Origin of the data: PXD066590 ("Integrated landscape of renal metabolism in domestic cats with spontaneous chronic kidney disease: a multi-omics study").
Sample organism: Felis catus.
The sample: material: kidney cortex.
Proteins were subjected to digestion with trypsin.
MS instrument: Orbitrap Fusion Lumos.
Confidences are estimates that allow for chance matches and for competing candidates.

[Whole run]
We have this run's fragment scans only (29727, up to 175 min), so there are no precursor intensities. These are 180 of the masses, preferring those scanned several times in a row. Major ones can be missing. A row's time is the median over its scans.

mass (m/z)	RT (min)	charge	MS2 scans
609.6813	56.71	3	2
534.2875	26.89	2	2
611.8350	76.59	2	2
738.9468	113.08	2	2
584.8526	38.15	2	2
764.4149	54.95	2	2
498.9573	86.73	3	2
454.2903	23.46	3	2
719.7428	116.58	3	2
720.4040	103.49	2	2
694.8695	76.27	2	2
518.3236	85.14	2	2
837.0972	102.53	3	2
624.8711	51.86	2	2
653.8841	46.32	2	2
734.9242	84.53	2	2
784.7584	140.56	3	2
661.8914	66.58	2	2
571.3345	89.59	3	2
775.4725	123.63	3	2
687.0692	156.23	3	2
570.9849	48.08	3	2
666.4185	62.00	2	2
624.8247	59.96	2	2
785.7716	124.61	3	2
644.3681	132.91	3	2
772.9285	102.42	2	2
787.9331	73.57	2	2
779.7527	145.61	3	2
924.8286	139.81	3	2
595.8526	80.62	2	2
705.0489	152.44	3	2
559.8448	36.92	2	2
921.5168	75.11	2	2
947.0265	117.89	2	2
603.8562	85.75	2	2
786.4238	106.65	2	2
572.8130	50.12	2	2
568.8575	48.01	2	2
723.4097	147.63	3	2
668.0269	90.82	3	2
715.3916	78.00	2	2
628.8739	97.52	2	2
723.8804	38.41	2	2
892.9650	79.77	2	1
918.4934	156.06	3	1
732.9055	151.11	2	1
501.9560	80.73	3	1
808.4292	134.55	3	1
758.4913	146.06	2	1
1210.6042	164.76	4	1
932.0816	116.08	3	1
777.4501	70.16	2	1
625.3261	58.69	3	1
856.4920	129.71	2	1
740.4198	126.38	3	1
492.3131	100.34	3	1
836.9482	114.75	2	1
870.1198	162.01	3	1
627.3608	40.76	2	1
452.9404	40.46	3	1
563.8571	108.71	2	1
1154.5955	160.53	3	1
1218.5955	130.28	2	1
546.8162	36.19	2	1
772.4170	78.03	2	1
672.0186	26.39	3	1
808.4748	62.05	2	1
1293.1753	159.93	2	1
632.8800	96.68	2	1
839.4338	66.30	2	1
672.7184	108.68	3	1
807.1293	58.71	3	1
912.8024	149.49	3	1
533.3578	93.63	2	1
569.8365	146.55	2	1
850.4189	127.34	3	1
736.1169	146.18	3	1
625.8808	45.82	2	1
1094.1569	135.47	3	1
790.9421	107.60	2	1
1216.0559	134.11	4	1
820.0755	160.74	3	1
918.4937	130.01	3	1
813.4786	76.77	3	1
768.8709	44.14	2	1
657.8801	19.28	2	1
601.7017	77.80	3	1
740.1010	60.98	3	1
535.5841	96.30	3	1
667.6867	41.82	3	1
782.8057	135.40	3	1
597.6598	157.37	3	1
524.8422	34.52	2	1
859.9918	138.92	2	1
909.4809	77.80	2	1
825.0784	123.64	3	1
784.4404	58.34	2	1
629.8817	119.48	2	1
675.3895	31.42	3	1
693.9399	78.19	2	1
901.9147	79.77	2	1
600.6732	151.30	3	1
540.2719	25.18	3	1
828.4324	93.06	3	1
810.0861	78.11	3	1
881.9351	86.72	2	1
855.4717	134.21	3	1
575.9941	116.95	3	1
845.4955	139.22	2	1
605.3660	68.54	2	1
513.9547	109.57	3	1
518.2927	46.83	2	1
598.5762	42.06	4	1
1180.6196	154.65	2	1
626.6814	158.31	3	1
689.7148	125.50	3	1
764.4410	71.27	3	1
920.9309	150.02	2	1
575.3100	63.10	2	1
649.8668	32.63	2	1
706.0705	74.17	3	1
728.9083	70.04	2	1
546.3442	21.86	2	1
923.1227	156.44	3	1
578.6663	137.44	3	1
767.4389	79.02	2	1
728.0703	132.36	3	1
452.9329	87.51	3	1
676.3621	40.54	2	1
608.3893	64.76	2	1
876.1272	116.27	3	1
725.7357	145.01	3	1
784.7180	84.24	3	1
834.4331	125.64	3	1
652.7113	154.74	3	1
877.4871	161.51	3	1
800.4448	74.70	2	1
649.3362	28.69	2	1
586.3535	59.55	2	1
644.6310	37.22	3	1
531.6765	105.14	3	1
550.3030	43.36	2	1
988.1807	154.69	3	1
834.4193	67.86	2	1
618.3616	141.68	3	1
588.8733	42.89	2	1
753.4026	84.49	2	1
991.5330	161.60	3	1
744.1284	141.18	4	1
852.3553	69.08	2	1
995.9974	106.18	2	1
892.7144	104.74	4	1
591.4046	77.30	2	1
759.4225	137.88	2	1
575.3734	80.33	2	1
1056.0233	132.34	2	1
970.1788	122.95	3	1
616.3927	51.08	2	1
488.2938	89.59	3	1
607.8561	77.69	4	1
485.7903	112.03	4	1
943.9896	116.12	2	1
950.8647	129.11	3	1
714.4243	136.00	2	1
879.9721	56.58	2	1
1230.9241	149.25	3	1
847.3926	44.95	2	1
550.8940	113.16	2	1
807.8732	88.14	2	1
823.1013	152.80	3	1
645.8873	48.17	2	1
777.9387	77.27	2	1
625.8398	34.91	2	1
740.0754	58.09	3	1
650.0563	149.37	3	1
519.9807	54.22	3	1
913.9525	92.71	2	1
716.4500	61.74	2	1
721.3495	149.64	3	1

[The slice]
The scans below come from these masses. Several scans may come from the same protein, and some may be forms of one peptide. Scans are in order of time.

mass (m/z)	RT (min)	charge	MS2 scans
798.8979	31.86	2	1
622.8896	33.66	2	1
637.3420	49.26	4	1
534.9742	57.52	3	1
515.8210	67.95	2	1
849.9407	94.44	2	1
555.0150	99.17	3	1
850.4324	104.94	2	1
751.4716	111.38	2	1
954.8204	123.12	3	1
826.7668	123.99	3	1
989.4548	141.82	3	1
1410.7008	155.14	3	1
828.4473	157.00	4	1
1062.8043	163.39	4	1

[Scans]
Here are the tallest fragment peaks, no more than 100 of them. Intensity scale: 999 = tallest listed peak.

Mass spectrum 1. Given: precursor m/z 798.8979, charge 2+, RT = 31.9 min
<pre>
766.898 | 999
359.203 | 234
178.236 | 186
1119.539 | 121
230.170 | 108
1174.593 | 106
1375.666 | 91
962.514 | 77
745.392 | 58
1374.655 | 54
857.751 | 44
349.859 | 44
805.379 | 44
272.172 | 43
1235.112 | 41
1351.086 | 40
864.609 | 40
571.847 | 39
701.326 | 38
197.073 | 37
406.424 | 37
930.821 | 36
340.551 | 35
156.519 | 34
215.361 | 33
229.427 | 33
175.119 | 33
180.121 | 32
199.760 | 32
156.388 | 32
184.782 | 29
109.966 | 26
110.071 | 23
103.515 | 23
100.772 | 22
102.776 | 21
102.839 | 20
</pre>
Peak identities: 175.119 [y1 +R], 272.172 [y2 +P], 359.203 [y3 +S], 805.379 [y7], 1119.539 [y11], 962.514 [b8-CH4SO], 1174.593 [b10-CH4SO], 766.898 [prec-CH4SO 2+], 230.170 [intact tag]
Assignment: [TMT6plex]-M[Oxidation]TGSGIYAPDSPR
Assignment confidence: 90%
Source protein: Pantetheinase (VNN1, A0ABI7XA64)

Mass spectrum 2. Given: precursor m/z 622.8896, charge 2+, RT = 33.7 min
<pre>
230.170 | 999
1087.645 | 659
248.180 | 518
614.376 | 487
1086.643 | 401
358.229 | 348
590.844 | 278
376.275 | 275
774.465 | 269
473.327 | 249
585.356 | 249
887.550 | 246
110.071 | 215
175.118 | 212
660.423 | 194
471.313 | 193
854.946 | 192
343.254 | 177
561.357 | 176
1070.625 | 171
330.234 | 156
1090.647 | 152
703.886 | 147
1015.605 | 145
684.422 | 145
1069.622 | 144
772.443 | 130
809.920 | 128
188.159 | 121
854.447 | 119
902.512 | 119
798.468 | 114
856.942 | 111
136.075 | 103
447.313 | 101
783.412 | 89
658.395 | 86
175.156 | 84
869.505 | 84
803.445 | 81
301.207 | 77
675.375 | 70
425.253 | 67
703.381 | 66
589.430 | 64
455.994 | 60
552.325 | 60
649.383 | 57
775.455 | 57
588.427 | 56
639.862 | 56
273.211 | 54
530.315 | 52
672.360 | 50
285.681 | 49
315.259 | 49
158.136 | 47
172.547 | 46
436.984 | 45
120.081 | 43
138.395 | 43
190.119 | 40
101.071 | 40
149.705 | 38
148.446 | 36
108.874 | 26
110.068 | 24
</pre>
Peak identities: 376.275 [y1 +K[TMT6plex]], 447.313 [y2 +A], 561.357 [y3 +N], 660.423 [y4 +V], 774.465 [y5 +N], 887.550 [y6 +L], 358.229 [b1 +[TMT6plex]-Q], 471.313 [b2 +L], 585.356 [b3 +N], 684.422 [b4 +V], 798.468 [b5 +N], 869.505 [b6 +A], 330.234 [a1], 614.376 [prec-NH3 2+], 101.071 [imm. Q], 230.170 [intact tag]
Assignment: [TMT6plex]-QLNVNAK[TMT6plex]
Assignment confidence: 80%

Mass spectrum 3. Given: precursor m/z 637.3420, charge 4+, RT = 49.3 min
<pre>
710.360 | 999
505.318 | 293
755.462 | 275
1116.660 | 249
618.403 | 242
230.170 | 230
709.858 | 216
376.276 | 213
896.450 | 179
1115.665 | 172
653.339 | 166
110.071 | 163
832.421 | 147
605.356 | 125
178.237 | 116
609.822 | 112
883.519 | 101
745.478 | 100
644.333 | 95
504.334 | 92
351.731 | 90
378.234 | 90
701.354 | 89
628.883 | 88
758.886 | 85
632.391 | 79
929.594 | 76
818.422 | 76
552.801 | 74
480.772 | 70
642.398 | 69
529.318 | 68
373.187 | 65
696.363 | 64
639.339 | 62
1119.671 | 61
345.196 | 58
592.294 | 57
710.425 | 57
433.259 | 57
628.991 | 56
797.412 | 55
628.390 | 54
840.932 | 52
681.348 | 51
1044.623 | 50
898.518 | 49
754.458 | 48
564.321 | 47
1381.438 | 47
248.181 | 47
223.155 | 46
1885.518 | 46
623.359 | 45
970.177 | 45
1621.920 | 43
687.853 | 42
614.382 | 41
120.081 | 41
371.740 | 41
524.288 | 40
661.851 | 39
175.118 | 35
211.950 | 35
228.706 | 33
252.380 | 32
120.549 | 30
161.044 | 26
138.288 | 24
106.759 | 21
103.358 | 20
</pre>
Peak identities: 376.276 [y1 +K[TMT6plex]], 505.318 [y2 +E], 618.403 [y3 +L], 755.462 [y4 +H], 378.234 [y4 2+], 883.519 [y5 +Q], 564.321 [y7 2+ +PF], 351.731 [b2 2+ +[TMT6plex]-K[TMT6plex]D], 480.772 [b4 2+ +EE], 524.288 [b5 2+ +S], 552.801 [b6 2+ +G], 609.822 [b8 2+ +GG], 653.339 [b9 2+ +S], 710.360 [b10 2+ +N], 758.886 [b11 2+ +P], 832.421 [b12 2+ +F], 896.450 [b13 2+ +Q], 681.348 [b15 3+ +HL], 433.259 [y5-H2O 2+], 644.333 [b9-H2O 2+], 701.354 [b10-H2O 2+], 373.187 [int(PFQ)], 110.071 [imm. H], 120.081 [imm. F], 230.170 [intact tag]
Assignment: [TMT6plex]-K[TMT6plex]DEESGGGSNPFQHLEK[TMT6plex]
Assignment confidence: 99%
Source protein: Coatomer subunit gamma (COPG1, A0ABI7WWC1)

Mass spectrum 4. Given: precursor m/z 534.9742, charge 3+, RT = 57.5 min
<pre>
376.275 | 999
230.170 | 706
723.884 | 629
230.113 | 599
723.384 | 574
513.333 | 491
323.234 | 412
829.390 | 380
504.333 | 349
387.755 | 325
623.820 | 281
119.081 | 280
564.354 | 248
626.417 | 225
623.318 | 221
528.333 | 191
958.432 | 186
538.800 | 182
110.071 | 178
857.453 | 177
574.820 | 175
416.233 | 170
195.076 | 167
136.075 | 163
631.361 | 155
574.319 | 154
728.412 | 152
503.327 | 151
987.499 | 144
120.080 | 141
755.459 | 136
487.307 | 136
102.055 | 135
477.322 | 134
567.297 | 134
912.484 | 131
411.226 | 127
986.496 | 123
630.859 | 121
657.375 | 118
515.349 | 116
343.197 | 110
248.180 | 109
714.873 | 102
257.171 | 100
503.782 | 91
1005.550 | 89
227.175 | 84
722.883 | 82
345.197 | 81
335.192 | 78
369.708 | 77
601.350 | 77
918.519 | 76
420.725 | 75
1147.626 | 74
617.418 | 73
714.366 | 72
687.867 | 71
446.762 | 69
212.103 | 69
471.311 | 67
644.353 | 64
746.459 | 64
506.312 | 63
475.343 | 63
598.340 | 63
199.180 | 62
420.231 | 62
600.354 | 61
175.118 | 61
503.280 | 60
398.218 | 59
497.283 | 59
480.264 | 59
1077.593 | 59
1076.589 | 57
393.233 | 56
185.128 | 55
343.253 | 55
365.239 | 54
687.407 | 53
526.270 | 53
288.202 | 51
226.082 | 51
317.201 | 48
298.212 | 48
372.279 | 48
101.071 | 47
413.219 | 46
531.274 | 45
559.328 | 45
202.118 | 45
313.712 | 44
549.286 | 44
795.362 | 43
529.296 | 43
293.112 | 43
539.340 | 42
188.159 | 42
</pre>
Peak identities: 376.275 [y1 +K[TMT6plex]], 504.333 [y2 +Q], 617.418 [y3 +L], 746.459 [y4 +E], 335.192 [y7 3+ +GAE], 343.253 [b1 +[TMT6plex]-I], 471.311 [b2 +Q], 600.354 [b3 +E], 657.375 [b4 +G], 728.412 [b5 +A], 857.453 [b6 +E], 986.496 [b7 +E], 487.307 [y2-NH3], 529.296 [prec-NH3 3+], 101.071 [imm. Q], 102.055 [imm. E], 230.170 [intact tag], 987.499 [b7 iso1]
Assignment: [TMT6plex]-IQEGAEELQK[TMT6plex]
Assignment confidence: 99%
Source protein: ADP-ribosylation factor (A0ABI7ZT40)
Further peaks fit a co-eluting peptide: [TMT6plex]-SYSFDEIRK[TMT6plex]/3 at m/z 534.97, with 480.264 [b2], 567.297 [b3], 714.366 [b4], 829.390 [b5], 958.432 [b6]

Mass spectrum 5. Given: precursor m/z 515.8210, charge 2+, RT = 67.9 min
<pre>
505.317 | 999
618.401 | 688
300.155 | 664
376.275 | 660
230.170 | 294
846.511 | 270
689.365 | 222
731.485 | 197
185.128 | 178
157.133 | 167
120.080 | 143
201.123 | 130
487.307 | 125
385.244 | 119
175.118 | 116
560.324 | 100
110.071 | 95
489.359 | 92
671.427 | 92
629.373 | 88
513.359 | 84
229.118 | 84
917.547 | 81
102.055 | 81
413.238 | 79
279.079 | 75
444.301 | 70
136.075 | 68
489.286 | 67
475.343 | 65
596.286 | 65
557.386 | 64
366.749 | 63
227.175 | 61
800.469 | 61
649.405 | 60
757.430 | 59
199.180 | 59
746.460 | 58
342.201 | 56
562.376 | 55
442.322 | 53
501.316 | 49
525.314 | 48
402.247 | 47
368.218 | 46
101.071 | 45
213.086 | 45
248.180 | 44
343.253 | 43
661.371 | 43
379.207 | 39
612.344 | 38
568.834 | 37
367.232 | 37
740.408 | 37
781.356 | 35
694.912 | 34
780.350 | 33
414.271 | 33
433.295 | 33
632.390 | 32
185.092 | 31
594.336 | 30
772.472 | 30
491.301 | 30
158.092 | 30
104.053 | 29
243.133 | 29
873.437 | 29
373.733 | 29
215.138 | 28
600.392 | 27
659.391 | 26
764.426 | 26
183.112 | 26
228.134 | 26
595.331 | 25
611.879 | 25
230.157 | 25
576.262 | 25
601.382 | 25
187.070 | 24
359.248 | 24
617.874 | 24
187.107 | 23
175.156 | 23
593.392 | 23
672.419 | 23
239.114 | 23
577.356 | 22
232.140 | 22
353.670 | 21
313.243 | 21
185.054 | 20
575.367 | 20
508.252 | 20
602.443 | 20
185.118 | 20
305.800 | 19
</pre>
Peak identities: nothing assigned
Assignment: no confident match

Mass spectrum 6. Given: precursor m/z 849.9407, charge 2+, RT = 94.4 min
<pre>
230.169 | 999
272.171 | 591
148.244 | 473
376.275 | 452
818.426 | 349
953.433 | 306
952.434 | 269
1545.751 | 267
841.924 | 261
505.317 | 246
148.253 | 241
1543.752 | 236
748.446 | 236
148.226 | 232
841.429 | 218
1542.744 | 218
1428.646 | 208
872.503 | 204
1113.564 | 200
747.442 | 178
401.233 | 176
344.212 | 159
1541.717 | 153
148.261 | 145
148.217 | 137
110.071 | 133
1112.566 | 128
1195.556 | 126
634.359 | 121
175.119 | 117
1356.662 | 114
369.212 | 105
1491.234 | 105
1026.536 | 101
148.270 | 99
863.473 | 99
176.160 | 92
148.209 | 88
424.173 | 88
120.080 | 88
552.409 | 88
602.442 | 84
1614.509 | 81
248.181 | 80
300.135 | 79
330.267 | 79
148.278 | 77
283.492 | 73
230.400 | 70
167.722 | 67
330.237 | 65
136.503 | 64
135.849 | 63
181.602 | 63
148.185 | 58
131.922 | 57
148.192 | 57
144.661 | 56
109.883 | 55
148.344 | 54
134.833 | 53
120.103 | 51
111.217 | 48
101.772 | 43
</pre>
Peak identities: 376.275 [y1 +K[TMT6plex]], 505.317 [y2 +E], 634.359 [y3 +E], 747.442 [y4 +I], 1112.566 [y7 +SYD], 344.212 [b1 +[TMT6plex]-N], 401.233 [b2 +G], 952.434 [b6], 841.429 [prec-NH3 2+], 230.169 [intact tag], 841.924 [prec-NH3 2+ iso1], 953.433 [b6 iso1]
Assignment: [TMT6plex]-NGWSYDIEEK[TMT6plex]
Assignment confidence: 99%
Source protein: NADH dehydrogenase [ubiquinone] iron-sulfur protein 4, mitochondrial (NDUFS4, A0ABI7XRE6)

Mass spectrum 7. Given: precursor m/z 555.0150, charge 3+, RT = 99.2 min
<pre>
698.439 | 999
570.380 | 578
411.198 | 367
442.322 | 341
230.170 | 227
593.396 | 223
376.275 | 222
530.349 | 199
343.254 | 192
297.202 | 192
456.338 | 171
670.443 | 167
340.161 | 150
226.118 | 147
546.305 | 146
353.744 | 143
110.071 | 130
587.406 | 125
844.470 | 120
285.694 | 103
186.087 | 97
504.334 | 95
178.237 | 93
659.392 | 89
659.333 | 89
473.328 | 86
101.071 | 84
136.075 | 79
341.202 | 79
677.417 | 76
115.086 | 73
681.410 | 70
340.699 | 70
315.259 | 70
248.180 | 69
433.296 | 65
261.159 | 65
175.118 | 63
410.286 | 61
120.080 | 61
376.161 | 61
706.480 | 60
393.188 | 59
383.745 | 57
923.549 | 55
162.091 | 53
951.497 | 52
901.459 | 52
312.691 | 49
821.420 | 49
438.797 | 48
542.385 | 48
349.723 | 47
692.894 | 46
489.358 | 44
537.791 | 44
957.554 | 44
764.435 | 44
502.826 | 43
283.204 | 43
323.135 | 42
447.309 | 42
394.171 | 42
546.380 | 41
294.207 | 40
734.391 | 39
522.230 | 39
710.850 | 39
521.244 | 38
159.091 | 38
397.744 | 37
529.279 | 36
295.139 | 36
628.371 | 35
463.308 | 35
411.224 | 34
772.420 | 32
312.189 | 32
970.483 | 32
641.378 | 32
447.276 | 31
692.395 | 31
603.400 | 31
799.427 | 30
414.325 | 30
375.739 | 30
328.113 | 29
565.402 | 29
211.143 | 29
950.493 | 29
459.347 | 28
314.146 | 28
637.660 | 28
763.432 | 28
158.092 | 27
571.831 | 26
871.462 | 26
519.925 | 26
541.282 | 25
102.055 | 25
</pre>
Peak identities: 376.275 [y1 +K[TMT6plex]], 473.328 [y2 +P], 530.349 [y3 +G], 659.392 [y4 +E], 844.470 [y6 +GQ], 957.554 [y7 +L], 343.254 [b1 +[TMT6plex]-I], 456.338 [b2 +L], 593.396 [b3 +H], 297.202 [b3 2+], 706.480 [b4 +L], 353.744 [b4 2+], 410.286 [b5 2+ +L], 438.797 [b6 2+ +G], 502.826 [b7 2+ +Q], 641.378 [y4-H2O], 315.259 [a1], 565.402 [a3], 101.071 [imm. Q], 102.055 [imm. E], 110.071 [imm. H], 230.170 [intact tag]
Assignment: [TMT6plex]-ILHLLGQEGPK[TMT6plex]
Assignment confidence: 99%
Source protein: Coatomer subunit gamma (COPG1, A0ABI7WWC1)

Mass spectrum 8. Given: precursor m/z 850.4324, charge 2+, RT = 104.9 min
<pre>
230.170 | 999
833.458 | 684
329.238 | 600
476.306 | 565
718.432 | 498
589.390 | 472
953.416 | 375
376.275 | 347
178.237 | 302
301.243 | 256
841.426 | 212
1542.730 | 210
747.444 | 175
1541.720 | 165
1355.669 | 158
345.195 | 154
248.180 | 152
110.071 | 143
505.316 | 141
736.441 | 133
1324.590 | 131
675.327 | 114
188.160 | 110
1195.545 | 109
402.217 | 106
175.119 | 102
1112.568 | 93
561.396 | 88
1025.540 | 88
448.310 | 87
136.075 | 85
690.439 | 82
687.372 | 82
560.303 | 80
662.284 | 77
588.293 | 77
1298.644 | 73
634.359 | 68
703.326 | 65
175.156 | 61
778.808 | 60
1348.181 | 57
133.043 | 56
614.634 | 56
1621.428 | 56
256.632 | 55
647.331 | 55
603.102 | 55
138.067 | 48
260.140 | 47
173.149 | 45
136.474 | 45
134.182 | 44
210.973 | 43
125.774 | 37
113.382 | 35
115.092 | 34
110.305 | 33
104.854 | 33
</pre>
Against scan 6, the neutral mass is about 0.98 Da heavier. Recurring here: that scan's y1, y2, y3, y4 and y7. Shifted by that mass: scan 6's b1 to 345.195, b2 to 402.217, b6 to 953.416.
Peak identities: 376.275 [y1 +K[TMT6plex]], 505.316 [y2 +E], 634.359 [y3 +E], 747.444 [y4 +I], 1025.540 [y6 +YD], 1112.568 [y7 +S], 1298.644 [y8 +W], 1355.669 [y9 +G], 345.195 [b1 +[TMT6plex]-N[Deamidated]], 402.217 [b2 +G], 588.293 [b3 +W], 675.327 [b4 +S], 953.416 [b6 +YD], 1195.545 [b8 +IE], 1324.590 [b9 +E], 560.303 [a3], 647.331 [a4], 841.426 [prec-H2O 2+], 136.075 [imm. Y], 230.170 [intact tag]
Assignment: [TMT6plex]-N[Deamidated]GWSYDIEEK[TMT6plex]
Assignment confidence: 99%
Source protein: NADH dehydrogenase [ubiquinone] iron-sulfur protein 4, mitochondrial (NDUFS4, A0ABI7XRE6)

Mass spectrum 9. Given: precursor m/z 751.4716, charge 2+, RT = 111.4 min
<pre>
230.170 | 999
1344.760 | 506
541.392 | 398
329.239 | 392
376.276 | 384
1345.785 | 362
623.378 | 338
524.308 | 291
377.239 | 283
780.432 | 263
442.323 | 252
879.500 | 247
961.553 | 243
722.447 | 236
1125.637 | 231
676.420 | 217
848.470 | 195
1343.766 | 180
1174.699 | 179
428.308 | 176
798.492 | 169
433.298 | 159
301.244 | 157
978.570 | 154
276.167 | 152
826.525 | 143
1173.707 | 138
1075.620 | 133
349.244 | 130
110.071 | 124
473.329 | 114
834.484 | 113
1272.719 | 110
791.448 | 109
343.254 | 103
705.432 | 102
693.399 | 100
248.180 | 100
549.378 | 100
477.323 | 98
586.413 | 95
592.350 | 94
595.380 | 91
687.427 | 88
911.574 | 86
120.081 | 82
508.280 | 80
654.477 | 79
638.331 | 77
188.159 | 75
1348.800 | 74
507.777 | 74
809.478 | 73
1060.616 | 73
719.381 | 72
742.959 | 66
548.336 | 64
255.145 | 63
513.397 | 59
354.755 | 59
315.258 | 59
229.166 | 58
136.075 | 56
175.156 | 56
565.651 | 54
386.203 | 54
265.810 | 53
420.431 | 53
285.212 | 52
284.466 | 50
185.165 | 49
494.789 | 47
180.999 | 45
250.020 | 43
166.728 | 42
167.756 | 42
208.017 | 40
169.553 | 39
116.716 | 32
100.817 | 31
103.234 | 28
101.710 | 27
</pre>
Peak identities: 376.276 [y1 +K[TMT6plex]], 433.298 [y2 +G], 676.420 [y5 +SGV], 791.448 [y6 +D], 848.470 [y7 +G], 961.553 [y8 +I], 1173.707 [y10 +VL], 329.239 [b1 +[TMT6plex]-V], 428.308 [b2 +V], 541.392 [b3 +L], 654.477 [b4 +I], 826.525 [b6 +GD], 301.244 [a1], 513.397 [a3], 742.959 [prec-NH3 2+], 230.170 [intact tag]
Assignment: [TMT6plex]-VVLIGDSGVGK[TMT6plex]
Assignment confidence: 50%
Other contenders: [TMT6plex]-VLVLGDSGVGK[TMT6plex] (40%)
Different peptides fit this precursor.
Source protein: RAB11B, member RAS oncogene family (A0ABI7ZMD3), if the peptide is right
Further peaks fit a co-eluting peptide: [TMT6plex]-VVLQELSEK[TMT6plex]/2 at m/z 751.96, with 592.350 [y3], 705.432 [y4], 798.492 [b5], 834.484 [y5], 911.574 [b6], 1075.620 [y7]

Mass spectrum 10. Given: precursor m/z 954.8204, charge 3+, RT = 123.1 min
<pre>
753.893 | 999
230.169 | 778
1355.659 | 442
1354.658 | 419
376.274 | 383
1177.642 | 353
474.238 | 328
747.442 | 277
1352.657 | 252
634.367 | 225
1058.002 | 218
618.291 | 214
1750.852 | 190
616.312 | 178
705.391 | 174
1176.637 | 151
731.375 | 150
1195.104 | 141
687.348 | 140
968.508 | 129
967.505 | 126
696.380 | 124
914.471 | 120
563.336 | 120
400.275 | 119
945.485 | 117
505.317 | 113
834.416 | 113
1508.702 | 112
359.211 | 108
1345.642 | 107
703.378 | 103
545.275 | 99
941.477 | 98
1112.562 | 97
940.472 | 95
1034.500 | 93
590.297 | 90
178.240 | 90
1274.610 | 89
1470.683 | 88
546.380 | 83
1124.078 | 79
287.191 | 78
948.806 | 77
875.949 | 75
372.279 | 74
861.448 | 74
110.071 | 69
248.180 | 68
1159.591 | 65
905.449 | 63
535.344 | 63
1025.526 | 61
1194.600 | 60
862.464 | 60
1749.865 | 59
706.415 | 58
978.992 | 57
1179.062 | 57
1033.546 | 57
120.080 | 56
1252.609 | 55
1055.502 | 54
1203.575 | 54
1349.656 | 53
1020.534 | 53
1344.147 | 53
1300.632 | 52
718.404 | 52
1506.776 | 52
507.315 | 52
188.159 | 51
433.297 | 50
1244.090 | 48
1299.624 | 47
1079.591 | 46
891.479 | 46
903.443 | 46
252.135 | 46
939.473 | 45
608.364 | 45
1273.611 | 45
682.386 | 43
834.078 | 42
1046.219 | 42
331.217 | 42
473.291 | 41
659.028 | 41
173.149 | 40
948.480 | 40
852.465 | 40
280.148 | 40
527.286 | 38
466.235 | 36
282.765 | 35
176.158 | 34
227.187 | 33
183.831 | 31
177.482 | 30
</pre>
Peak identities: 376.274 [y1 +K[TMT6plex]], 505.317 [y2 +E], 747.442 [y4 +IE], 862.464 [y5 +D], 1025.526 [y6 +Y], 1112.562 [y7 +S], 1355.659 [y9 +GW], 1470.683 [y10 +N[Deamidated]], 914.471 [y11 2+ +K[TMT6plex]], 978.992 [y12 2+ +E], 1194.600 [y17 2+], 359.211 [b1 +[TMT6plex]-E], 474.238 [b2 +D], 545.275 [b3 +A], 616.312 [b4 +A], 687.348 [b5 +A], 834.416 [b6 +F], 905.449 [b7 +A], 1034.500 [b8 +E], 696.380 [b9 2+ +K[TMT6plex]], 1506.776 [b10 +N[Deamidated]], 753.893 [b10 2+], 1749.865 [b12 +GW], 1058.002 [b15 2+ +SYD], 1179.062 [b17 2+ +IE], 331.217 [a1], 948.480 [prec-H2O 3+], 948.806 [prec-NH3 3+], 473.291 [int(K[TMT6plex]N[Deamidated])], 120.080 [imm. F], 230.169 [intact tag], 1195.104 [y17 2+ iso1]
Assignment: [TMT6plex]-EDAAAFAEK[TMT6plex]N[Deamidated]GWSYDIEEK[TMT6plex] picked at isotope +1
Assignment confidence: 90%
Source protein: NADH dehydrogenase [ubiquinone] iron-sulfur protein 4, mitochondrial (NDUFS4, A0ABI7XRE6)

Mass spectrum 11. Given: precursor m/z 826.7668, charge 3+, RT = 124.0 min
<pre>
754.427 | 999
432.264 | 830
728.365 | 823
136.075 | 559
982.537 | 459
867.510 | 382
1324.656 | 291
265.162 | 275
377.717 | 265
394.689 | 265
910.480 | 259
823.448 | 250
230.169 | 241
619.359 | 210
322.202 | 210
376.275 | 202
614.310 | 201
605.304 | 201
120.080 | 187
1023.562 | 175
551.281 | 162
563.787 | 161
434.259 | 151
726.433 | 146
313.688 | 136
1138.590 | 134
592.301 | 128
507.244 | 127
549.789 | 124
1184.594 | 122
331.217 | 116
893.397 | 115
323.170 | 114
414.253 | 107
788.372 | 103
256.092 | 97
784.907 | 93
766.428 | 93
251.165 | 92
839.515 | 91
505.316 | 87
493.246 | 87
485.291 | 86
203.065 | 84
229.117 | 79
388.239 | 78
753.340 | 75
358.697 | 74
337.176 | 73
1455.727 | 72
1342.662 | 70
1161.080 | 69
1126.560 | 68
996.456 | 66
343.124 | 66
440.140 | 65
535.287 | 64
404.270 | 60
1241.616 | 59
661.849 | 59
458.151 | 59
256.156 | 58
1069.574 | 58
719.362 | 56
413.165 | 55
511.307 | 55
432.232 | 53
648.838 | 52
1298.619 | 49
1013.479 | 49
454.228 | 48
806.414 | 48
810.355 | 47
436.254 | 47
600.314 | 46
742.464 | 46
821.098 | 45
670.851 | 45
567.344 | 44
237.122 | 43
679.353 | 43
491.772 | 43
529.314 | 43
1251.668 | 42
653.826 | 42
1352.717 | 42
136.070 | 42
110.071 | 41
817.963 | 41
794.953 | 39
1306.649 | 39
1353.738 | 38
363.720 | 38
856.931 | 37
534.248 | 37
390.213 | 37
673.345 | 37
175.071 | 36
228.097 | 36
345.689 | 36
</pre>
Peak identities: 376.275 [y1 +K[TMT6plex]], 505.316 [y2 +E], 619.359 [y3 +N], 766.428 [y4 +F], 823.448 [y5 +G], 910.480 [y6 +S], 1023.562 [y7 +L], 1138.590 [y8 +D], 1251.668 [y9 +I], 1352.717 [y10 +T], 673.345 [b4], 337.176 [b4 2+], 788.372 [b5 +D], 394.689 [b5 2+], 1013.479 [b8 +GPA], 507.244 [b8 2+], 1126.560 [b9 +I], 563.787 [b9 2+], 614.310 [b10 2+ +T], 670.851 [b11 2+ +I], 1455.727 [b12 +D], 728.365 [b12 2+], 784.907 [b13 2+ +L], 856.931 [b15 2+ +SG], 806.414 [y5-NH3], 996.456 [b8-NH3], 605.304 [b10-H2O 2+], 661.849 [b11-H2O 2+], 719.362 [b12-H2O 2+], 120.080 [imm. F], 230.169 [intact tag]
Assignment: [TMT6plex]-GDRDDGPAITIDLSGFNEK[TMT6plex]
Assignment confidence: 99%
Source protein: Plastin 1 (PLS1, A0ABI7YV17)

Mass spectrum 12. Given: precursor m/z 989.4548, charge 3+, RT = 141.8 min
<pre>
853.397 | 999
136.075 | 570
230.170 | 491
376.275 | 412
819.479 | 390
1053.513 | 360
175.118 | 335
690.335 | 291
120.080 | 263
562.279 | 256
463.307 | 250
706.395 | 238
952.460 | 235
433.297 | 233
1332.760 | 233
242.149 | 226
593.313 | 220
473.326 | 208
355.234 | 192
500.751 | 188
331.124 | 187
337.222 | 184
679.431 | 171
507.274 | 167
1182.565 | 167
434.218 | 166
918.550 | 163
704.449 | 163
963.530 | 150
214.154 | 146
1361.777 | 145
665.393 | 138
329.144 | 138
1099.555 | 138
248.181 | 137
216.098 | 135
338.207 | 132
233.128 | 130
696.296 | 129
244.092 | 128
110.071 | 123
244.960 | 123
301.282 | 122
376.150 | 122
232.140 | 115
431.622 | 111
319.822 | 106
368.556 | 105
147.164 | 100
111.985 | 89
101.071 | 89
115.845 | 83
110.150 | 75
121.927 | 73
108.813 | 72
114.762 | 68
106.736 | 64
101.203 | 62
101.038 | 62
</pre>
Peak identities: nothing assigned
Assignment: not identified

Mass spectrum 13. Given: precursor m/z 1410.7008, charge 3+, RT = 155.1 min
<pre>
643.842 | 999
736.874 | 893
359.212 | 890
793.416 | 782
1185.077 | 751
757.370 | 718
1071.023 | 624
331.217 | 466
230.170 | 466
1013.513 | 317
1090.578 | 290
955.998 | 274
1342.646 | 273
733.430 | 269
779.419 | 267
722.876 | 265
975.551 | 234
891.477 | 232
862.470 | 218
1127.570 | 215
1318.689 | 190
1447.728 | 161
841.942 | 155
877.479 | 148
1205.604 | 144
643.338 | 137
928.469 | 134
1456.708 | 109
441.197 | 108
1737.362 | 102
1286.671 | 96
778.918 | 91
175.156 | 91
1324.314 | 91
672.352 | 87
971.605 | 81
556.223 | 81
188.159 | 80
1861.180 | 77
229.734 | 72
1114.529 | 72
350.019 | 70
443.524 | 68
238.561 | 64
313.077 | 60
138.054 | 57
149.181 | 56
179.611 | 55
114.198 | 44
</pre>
Peak identities: 733.430 [y4], 862.470 [y5 +E], 975.551 [y6 +L], 1090.578 [y7 +D], 1205.604 [y8 +D], 1318.689 [y9 +L], 1447.728 [y10 +E], 1737.362 [y27 2+], 359.212 [b1 +[TMT6plex]-E], 757.370 [b4 +PWD], 1286.671 [b7 +GK[TMT6plex]D], 643.842 [b7 2+], 672.352 [b8 2+ +G], 736.874 [b9 2+ +E], 793.416 [b10 2+ +L], 841.942 [b11 2+ +P], 891.477 [b12 2+ +V], 955.998 [b13 2+ +E], 1013.513 [b14 2+ +D], 1071.023 [b15 2+ +D], 1127.570 [b16 2+ +I], 1185.077 [b17 2+ +D], 1342.646 [b20 2+ +LSD], 1456.708 [b22 2+ +VE], 331.217 [a1], 441.197 [int(PVED)], 556.223 [int(PVEDD)], 928.469 [int(PWDGK[TMT6plex]D)], 230.170 [intact tag]
Assignment: [TMT6plex]-EPWDGK[TMT6plex]DGELPVEDDIDLSDVELDDLEK[TMT6plex]DEL
Assignment confidence: 99%
Source protein: Protein disulfide-isomerase A6 (PDIA6, A0ABI7X3W3)

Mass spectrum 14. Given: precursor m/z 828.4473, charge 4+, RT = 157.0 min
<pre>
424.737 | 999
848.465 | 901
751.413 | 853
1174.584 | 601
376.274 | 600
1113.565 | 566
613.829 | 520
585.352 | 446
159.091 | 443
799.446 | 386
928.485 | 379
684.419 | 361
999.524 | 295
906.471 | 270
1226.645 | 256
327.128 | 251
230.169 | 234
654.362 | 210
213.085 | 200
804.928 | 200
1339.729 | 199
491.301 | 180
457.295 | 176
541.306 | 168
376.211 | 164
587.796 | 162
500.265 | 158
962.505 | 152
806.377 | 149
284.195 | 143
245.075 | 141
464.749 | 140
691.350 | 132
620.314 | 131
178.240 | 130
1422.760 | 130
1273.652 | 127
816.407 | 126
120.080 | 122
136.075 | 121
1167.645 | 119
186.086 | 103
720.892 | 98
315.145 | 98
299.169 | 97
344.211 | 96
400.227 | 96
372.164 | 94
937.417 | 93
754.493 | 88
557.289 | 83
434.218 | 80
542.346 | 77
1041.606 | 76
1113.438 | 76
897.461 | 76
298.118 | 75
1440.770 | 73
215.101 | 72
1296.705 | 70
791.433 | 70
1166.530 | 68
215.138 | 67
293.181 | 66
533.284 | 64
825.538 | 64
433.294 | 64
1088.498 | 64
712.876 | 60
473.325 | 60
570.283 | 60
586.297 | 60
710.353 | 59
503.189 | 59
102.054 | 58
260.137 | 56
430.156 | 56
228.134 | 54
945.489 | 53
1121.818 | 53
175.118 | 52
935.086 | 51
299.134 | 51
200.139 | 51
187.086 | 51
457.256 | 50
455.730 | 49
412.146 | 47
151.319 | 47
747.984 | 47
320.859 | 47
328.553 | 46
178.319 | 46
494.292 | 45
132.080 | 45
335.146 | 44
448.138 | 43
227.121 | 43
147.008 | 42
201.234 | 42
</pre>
Peak identities: 376.274 [y1 +K[TMT6plex]], 491.301 [y2 +D], 654.362 [y3 +Y], 751.413 [y4 +P], 376.211 [y4 2+], 848.465 [y5 +P], 424.737 [y5 2+], 962.505 [y6 +N], 1174.584 [y8 +PD], 587.796 [y8 2+], 1273.652 [y9 +V], 344.211 [b1 +[TMT6plex]-N], 457.295 [b2 +I], 585.352 [b3 +Q], 684.419 [b4 +V], 799.446 [b5 +D], 928.485 [b6 +E], 999.524 [b7 +A], 1113.565 [b8 +N], 1226.645 [b9 +L], 1339.729 [b10 +L], 1440.770 [b11 +T], 945.489 [y6-NH3], 1422.760 [b11-H2O], 186.086 [int(AN)], 200.139 [int(QV-CO)], 213.085 [int(PD)], 215.101 [int(VD)], 215.138 [int(LT)], 228.134 [int(QV)], 245.075 [int(DE)], 284.195 [int(GLI)], 299.169 [int(ANL)], 315.145 [int(WQ)], 327.128 [int(PDN)], 372.164 [int(WQG)], 430.156 [int(DEAN)], 102.054 [imm. E], 136.075 [imm. Y], 159.091 [imm. W], 230.169 [intact tag]
Assignment: [TMT6plex]-NIQVDEANLLTWQGLIVPDNPPYDK[TMT6plex]
Assignment confidence: 99%
Source protein: UBC core domain-containing protein (MRPL13, A0ABI8AF06)

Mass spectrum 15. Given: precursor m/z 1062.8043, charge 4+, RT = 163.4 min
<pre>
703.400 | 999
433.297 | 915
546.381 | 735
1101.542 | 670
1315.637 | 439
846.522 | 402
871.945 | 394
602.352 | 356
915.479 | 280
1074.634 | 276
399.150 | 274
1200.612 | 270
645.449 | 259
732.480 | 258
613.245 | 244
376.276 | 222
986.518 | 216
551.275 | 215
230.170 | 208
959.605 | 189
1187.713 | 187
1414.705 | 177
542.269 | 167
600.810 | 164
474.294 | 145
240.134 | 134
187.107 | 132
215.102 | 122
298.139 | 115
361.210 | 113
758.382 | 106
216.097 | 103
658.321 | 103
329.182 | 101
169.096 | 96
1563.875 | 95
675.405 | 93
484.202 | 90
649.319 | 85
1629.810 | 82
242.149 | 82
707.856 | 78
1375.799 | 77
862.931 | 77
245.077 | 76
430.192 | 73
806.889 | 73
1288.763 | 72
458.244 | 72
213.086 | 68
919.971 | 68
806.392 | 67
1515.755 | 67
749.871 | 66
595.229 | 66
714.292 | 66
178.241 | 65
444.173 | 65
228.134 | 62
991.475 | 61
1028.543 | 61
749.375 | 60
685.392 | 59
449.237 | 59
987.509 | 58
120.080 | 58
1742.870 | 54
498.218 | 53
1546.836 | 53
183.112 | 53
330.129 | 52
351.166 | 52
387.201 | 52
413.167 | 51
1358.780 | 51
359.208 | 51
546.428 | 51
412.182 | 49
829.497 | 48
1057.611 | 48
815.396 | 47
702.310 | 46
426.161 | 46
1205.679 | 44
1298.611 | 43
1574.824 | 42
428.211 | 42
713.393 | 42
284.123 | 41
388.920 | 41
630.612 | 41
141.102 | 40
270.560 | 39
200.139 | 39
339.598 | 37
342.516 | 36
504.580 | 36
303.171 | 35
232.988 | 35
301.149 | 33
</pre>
Peak identities: 376.276 [y1 +K[TMT6plex]], 433.297 [y2 +G], 546.381 [y3 +L], 645.449 [y4 +V], 732.480 [y5 +S], 846.522 [y6 +N], 959.605 [y7 +L], 1074.634 [y8 +D], 1187.713 [y9 +L], 1288.763 [y10 +T], 1375.799 [y11 +S], 1563.875 [y13 +ST], 361.210 [b1 +[TMT6plex]-M], 474.294 [b2 +I], 602.352 [b3 +Q], 703.400 [b4 +T], 915.479 [b6 +PD], 986.518 [b7 +A], 1101.542 [b8 +D], 1200.612 [b9 +V], 1315.637 [b10 +D], 1414.705 [b11 +V], 1515.755 [b12 +T], 1629.810 [b13 +N], 1742.870 [b14 +I], 829.497 [y6-NH3], 1057.611 [y8-NH3], 1358.780 [y11-NH3], 685.392 [b4-H2O], 1298.611 [b10-NH3], 675.405 [a4], 141.102 [int(PA-CO)], 169.096 [int(PA)], 187.107 [int(SV)], 200.139 [int(NI-CO)], 213.086 [int(PD)], 215.102 [int(DV)], 216.097 [int(TN)], 228.134 [int(NI)], 240.134 [int(PAA)], 242.149 [int(IQ)], 245.077 [int(DE)], 284.123 [int(PDA)], 298.139 [int(EPA)], 301.149 [int(NSV)], 329.182 [int(TNI)], 330.129 [int(DVD)], 387.201 [int(PAAF)], 399.150 [int(PDAD)], 413.167 [int(ADEP)], 428.211 [int(IQAD)], 430.192 [int(DVTN)], 444.173 [int(QADE)], 498.218 [int(PDADV)], 613.245 [int(PDADVD)], 120.080 [imm. F], 230.170 [intact tag]
Assignment: [TMT6plex]-MIQTPDADVDVTNIIQADEPAAFSTSTLDLNSVLGK[TMT6plex]
Assignment confidence: 99%
Source protein: Aminoacyl tRNA synthase complex-interacting multifunctional protein 2 (AIMP2, A0ABI7WM67)

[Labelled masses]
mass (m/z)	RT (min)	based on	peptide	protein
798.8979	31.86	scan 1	[TMT6plex]-M[Oxidation]TGSGIYAPDSPR	VNN1
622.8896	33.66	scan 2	[TMT6plex]-QLNVNAK[TMT6plex] (uncertain)	-
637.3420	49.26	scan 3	[TMT6plex]-K[TMT6plex]DEESGGGSNPFQHLEK[TMT6plex]	COPG1
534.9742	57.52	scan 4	[TMT6plex]-IQEGAEELQK[TMT6plex]	ADP-ribosylation factor (A0ABI7ZT40)
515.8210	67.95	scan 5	unassigned	-
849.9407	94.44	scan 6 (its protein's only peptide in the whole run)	[TMT6plex]-NGWSYDIEEK[TMT6plex]	NDUFS4 (rests on one peptide)
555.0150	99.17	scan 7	[TMT6plex]-ILHLLGQEGPK[TMT6plex]	COPG1
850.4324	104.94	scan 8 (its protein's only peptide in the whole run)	[TMT6plex]-N[Deamidated]GWSYDIEEK[TMT6plex]	NDUFS4 (rests on one peptide)
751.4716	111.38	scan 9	[TMT6plex]-VVLIGDSGVGK[TMT6plex] (uncertain)	RAB11B, member RAS oncogene family (A0ABI7ZMD3), if the peptide is right
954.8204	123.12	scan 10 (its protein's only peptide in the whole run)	[TMT6plex]-EDAAAFAEK[TMT6plex]N[Deamidated]GWSYDIEEK[TMT6plex] picked at isotope +1	NDUFS4 (rests on one peptide)
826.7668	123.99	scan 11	[TMT6plex]-GDRDDGPAITIDLSGFNEK[TMT6plex]	PLS1
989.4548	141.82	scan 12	unassigned	-
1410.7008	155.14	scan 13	[TMT6plex]-EPWDGK[TMT6plex]DGELPVEDDIDLSDVELDDLEK[TMT6plex]DEL	PDIA6
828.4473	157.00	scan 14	[TMT6plex]-NIQVDEANLLTWQGLIVPDNPPYDK[TMT6plex]	MRPL13
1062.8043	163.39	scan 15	[TMT6plex]-MIQTPDADVDVTNIIQADEPAAFSTSTLDLNSVLGK[TMT6plex]	AIMP2

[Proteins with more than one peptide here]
- Scans 3 and 7: 2 peptides of Coatomer subunit gamma (COPG1, A0ABI7WWC1). These scans cover residues 8-24 and 455-465 of its 905 residues.
- Scans 6, 8 and 10: 2 peptides of NADH dehydrogenase [ubiquinone] iron-sulfur protein 4, mitochondrial (NDUFS4, A0ABI7XRE6). These scans cover residues 141-159 of its 184 residues.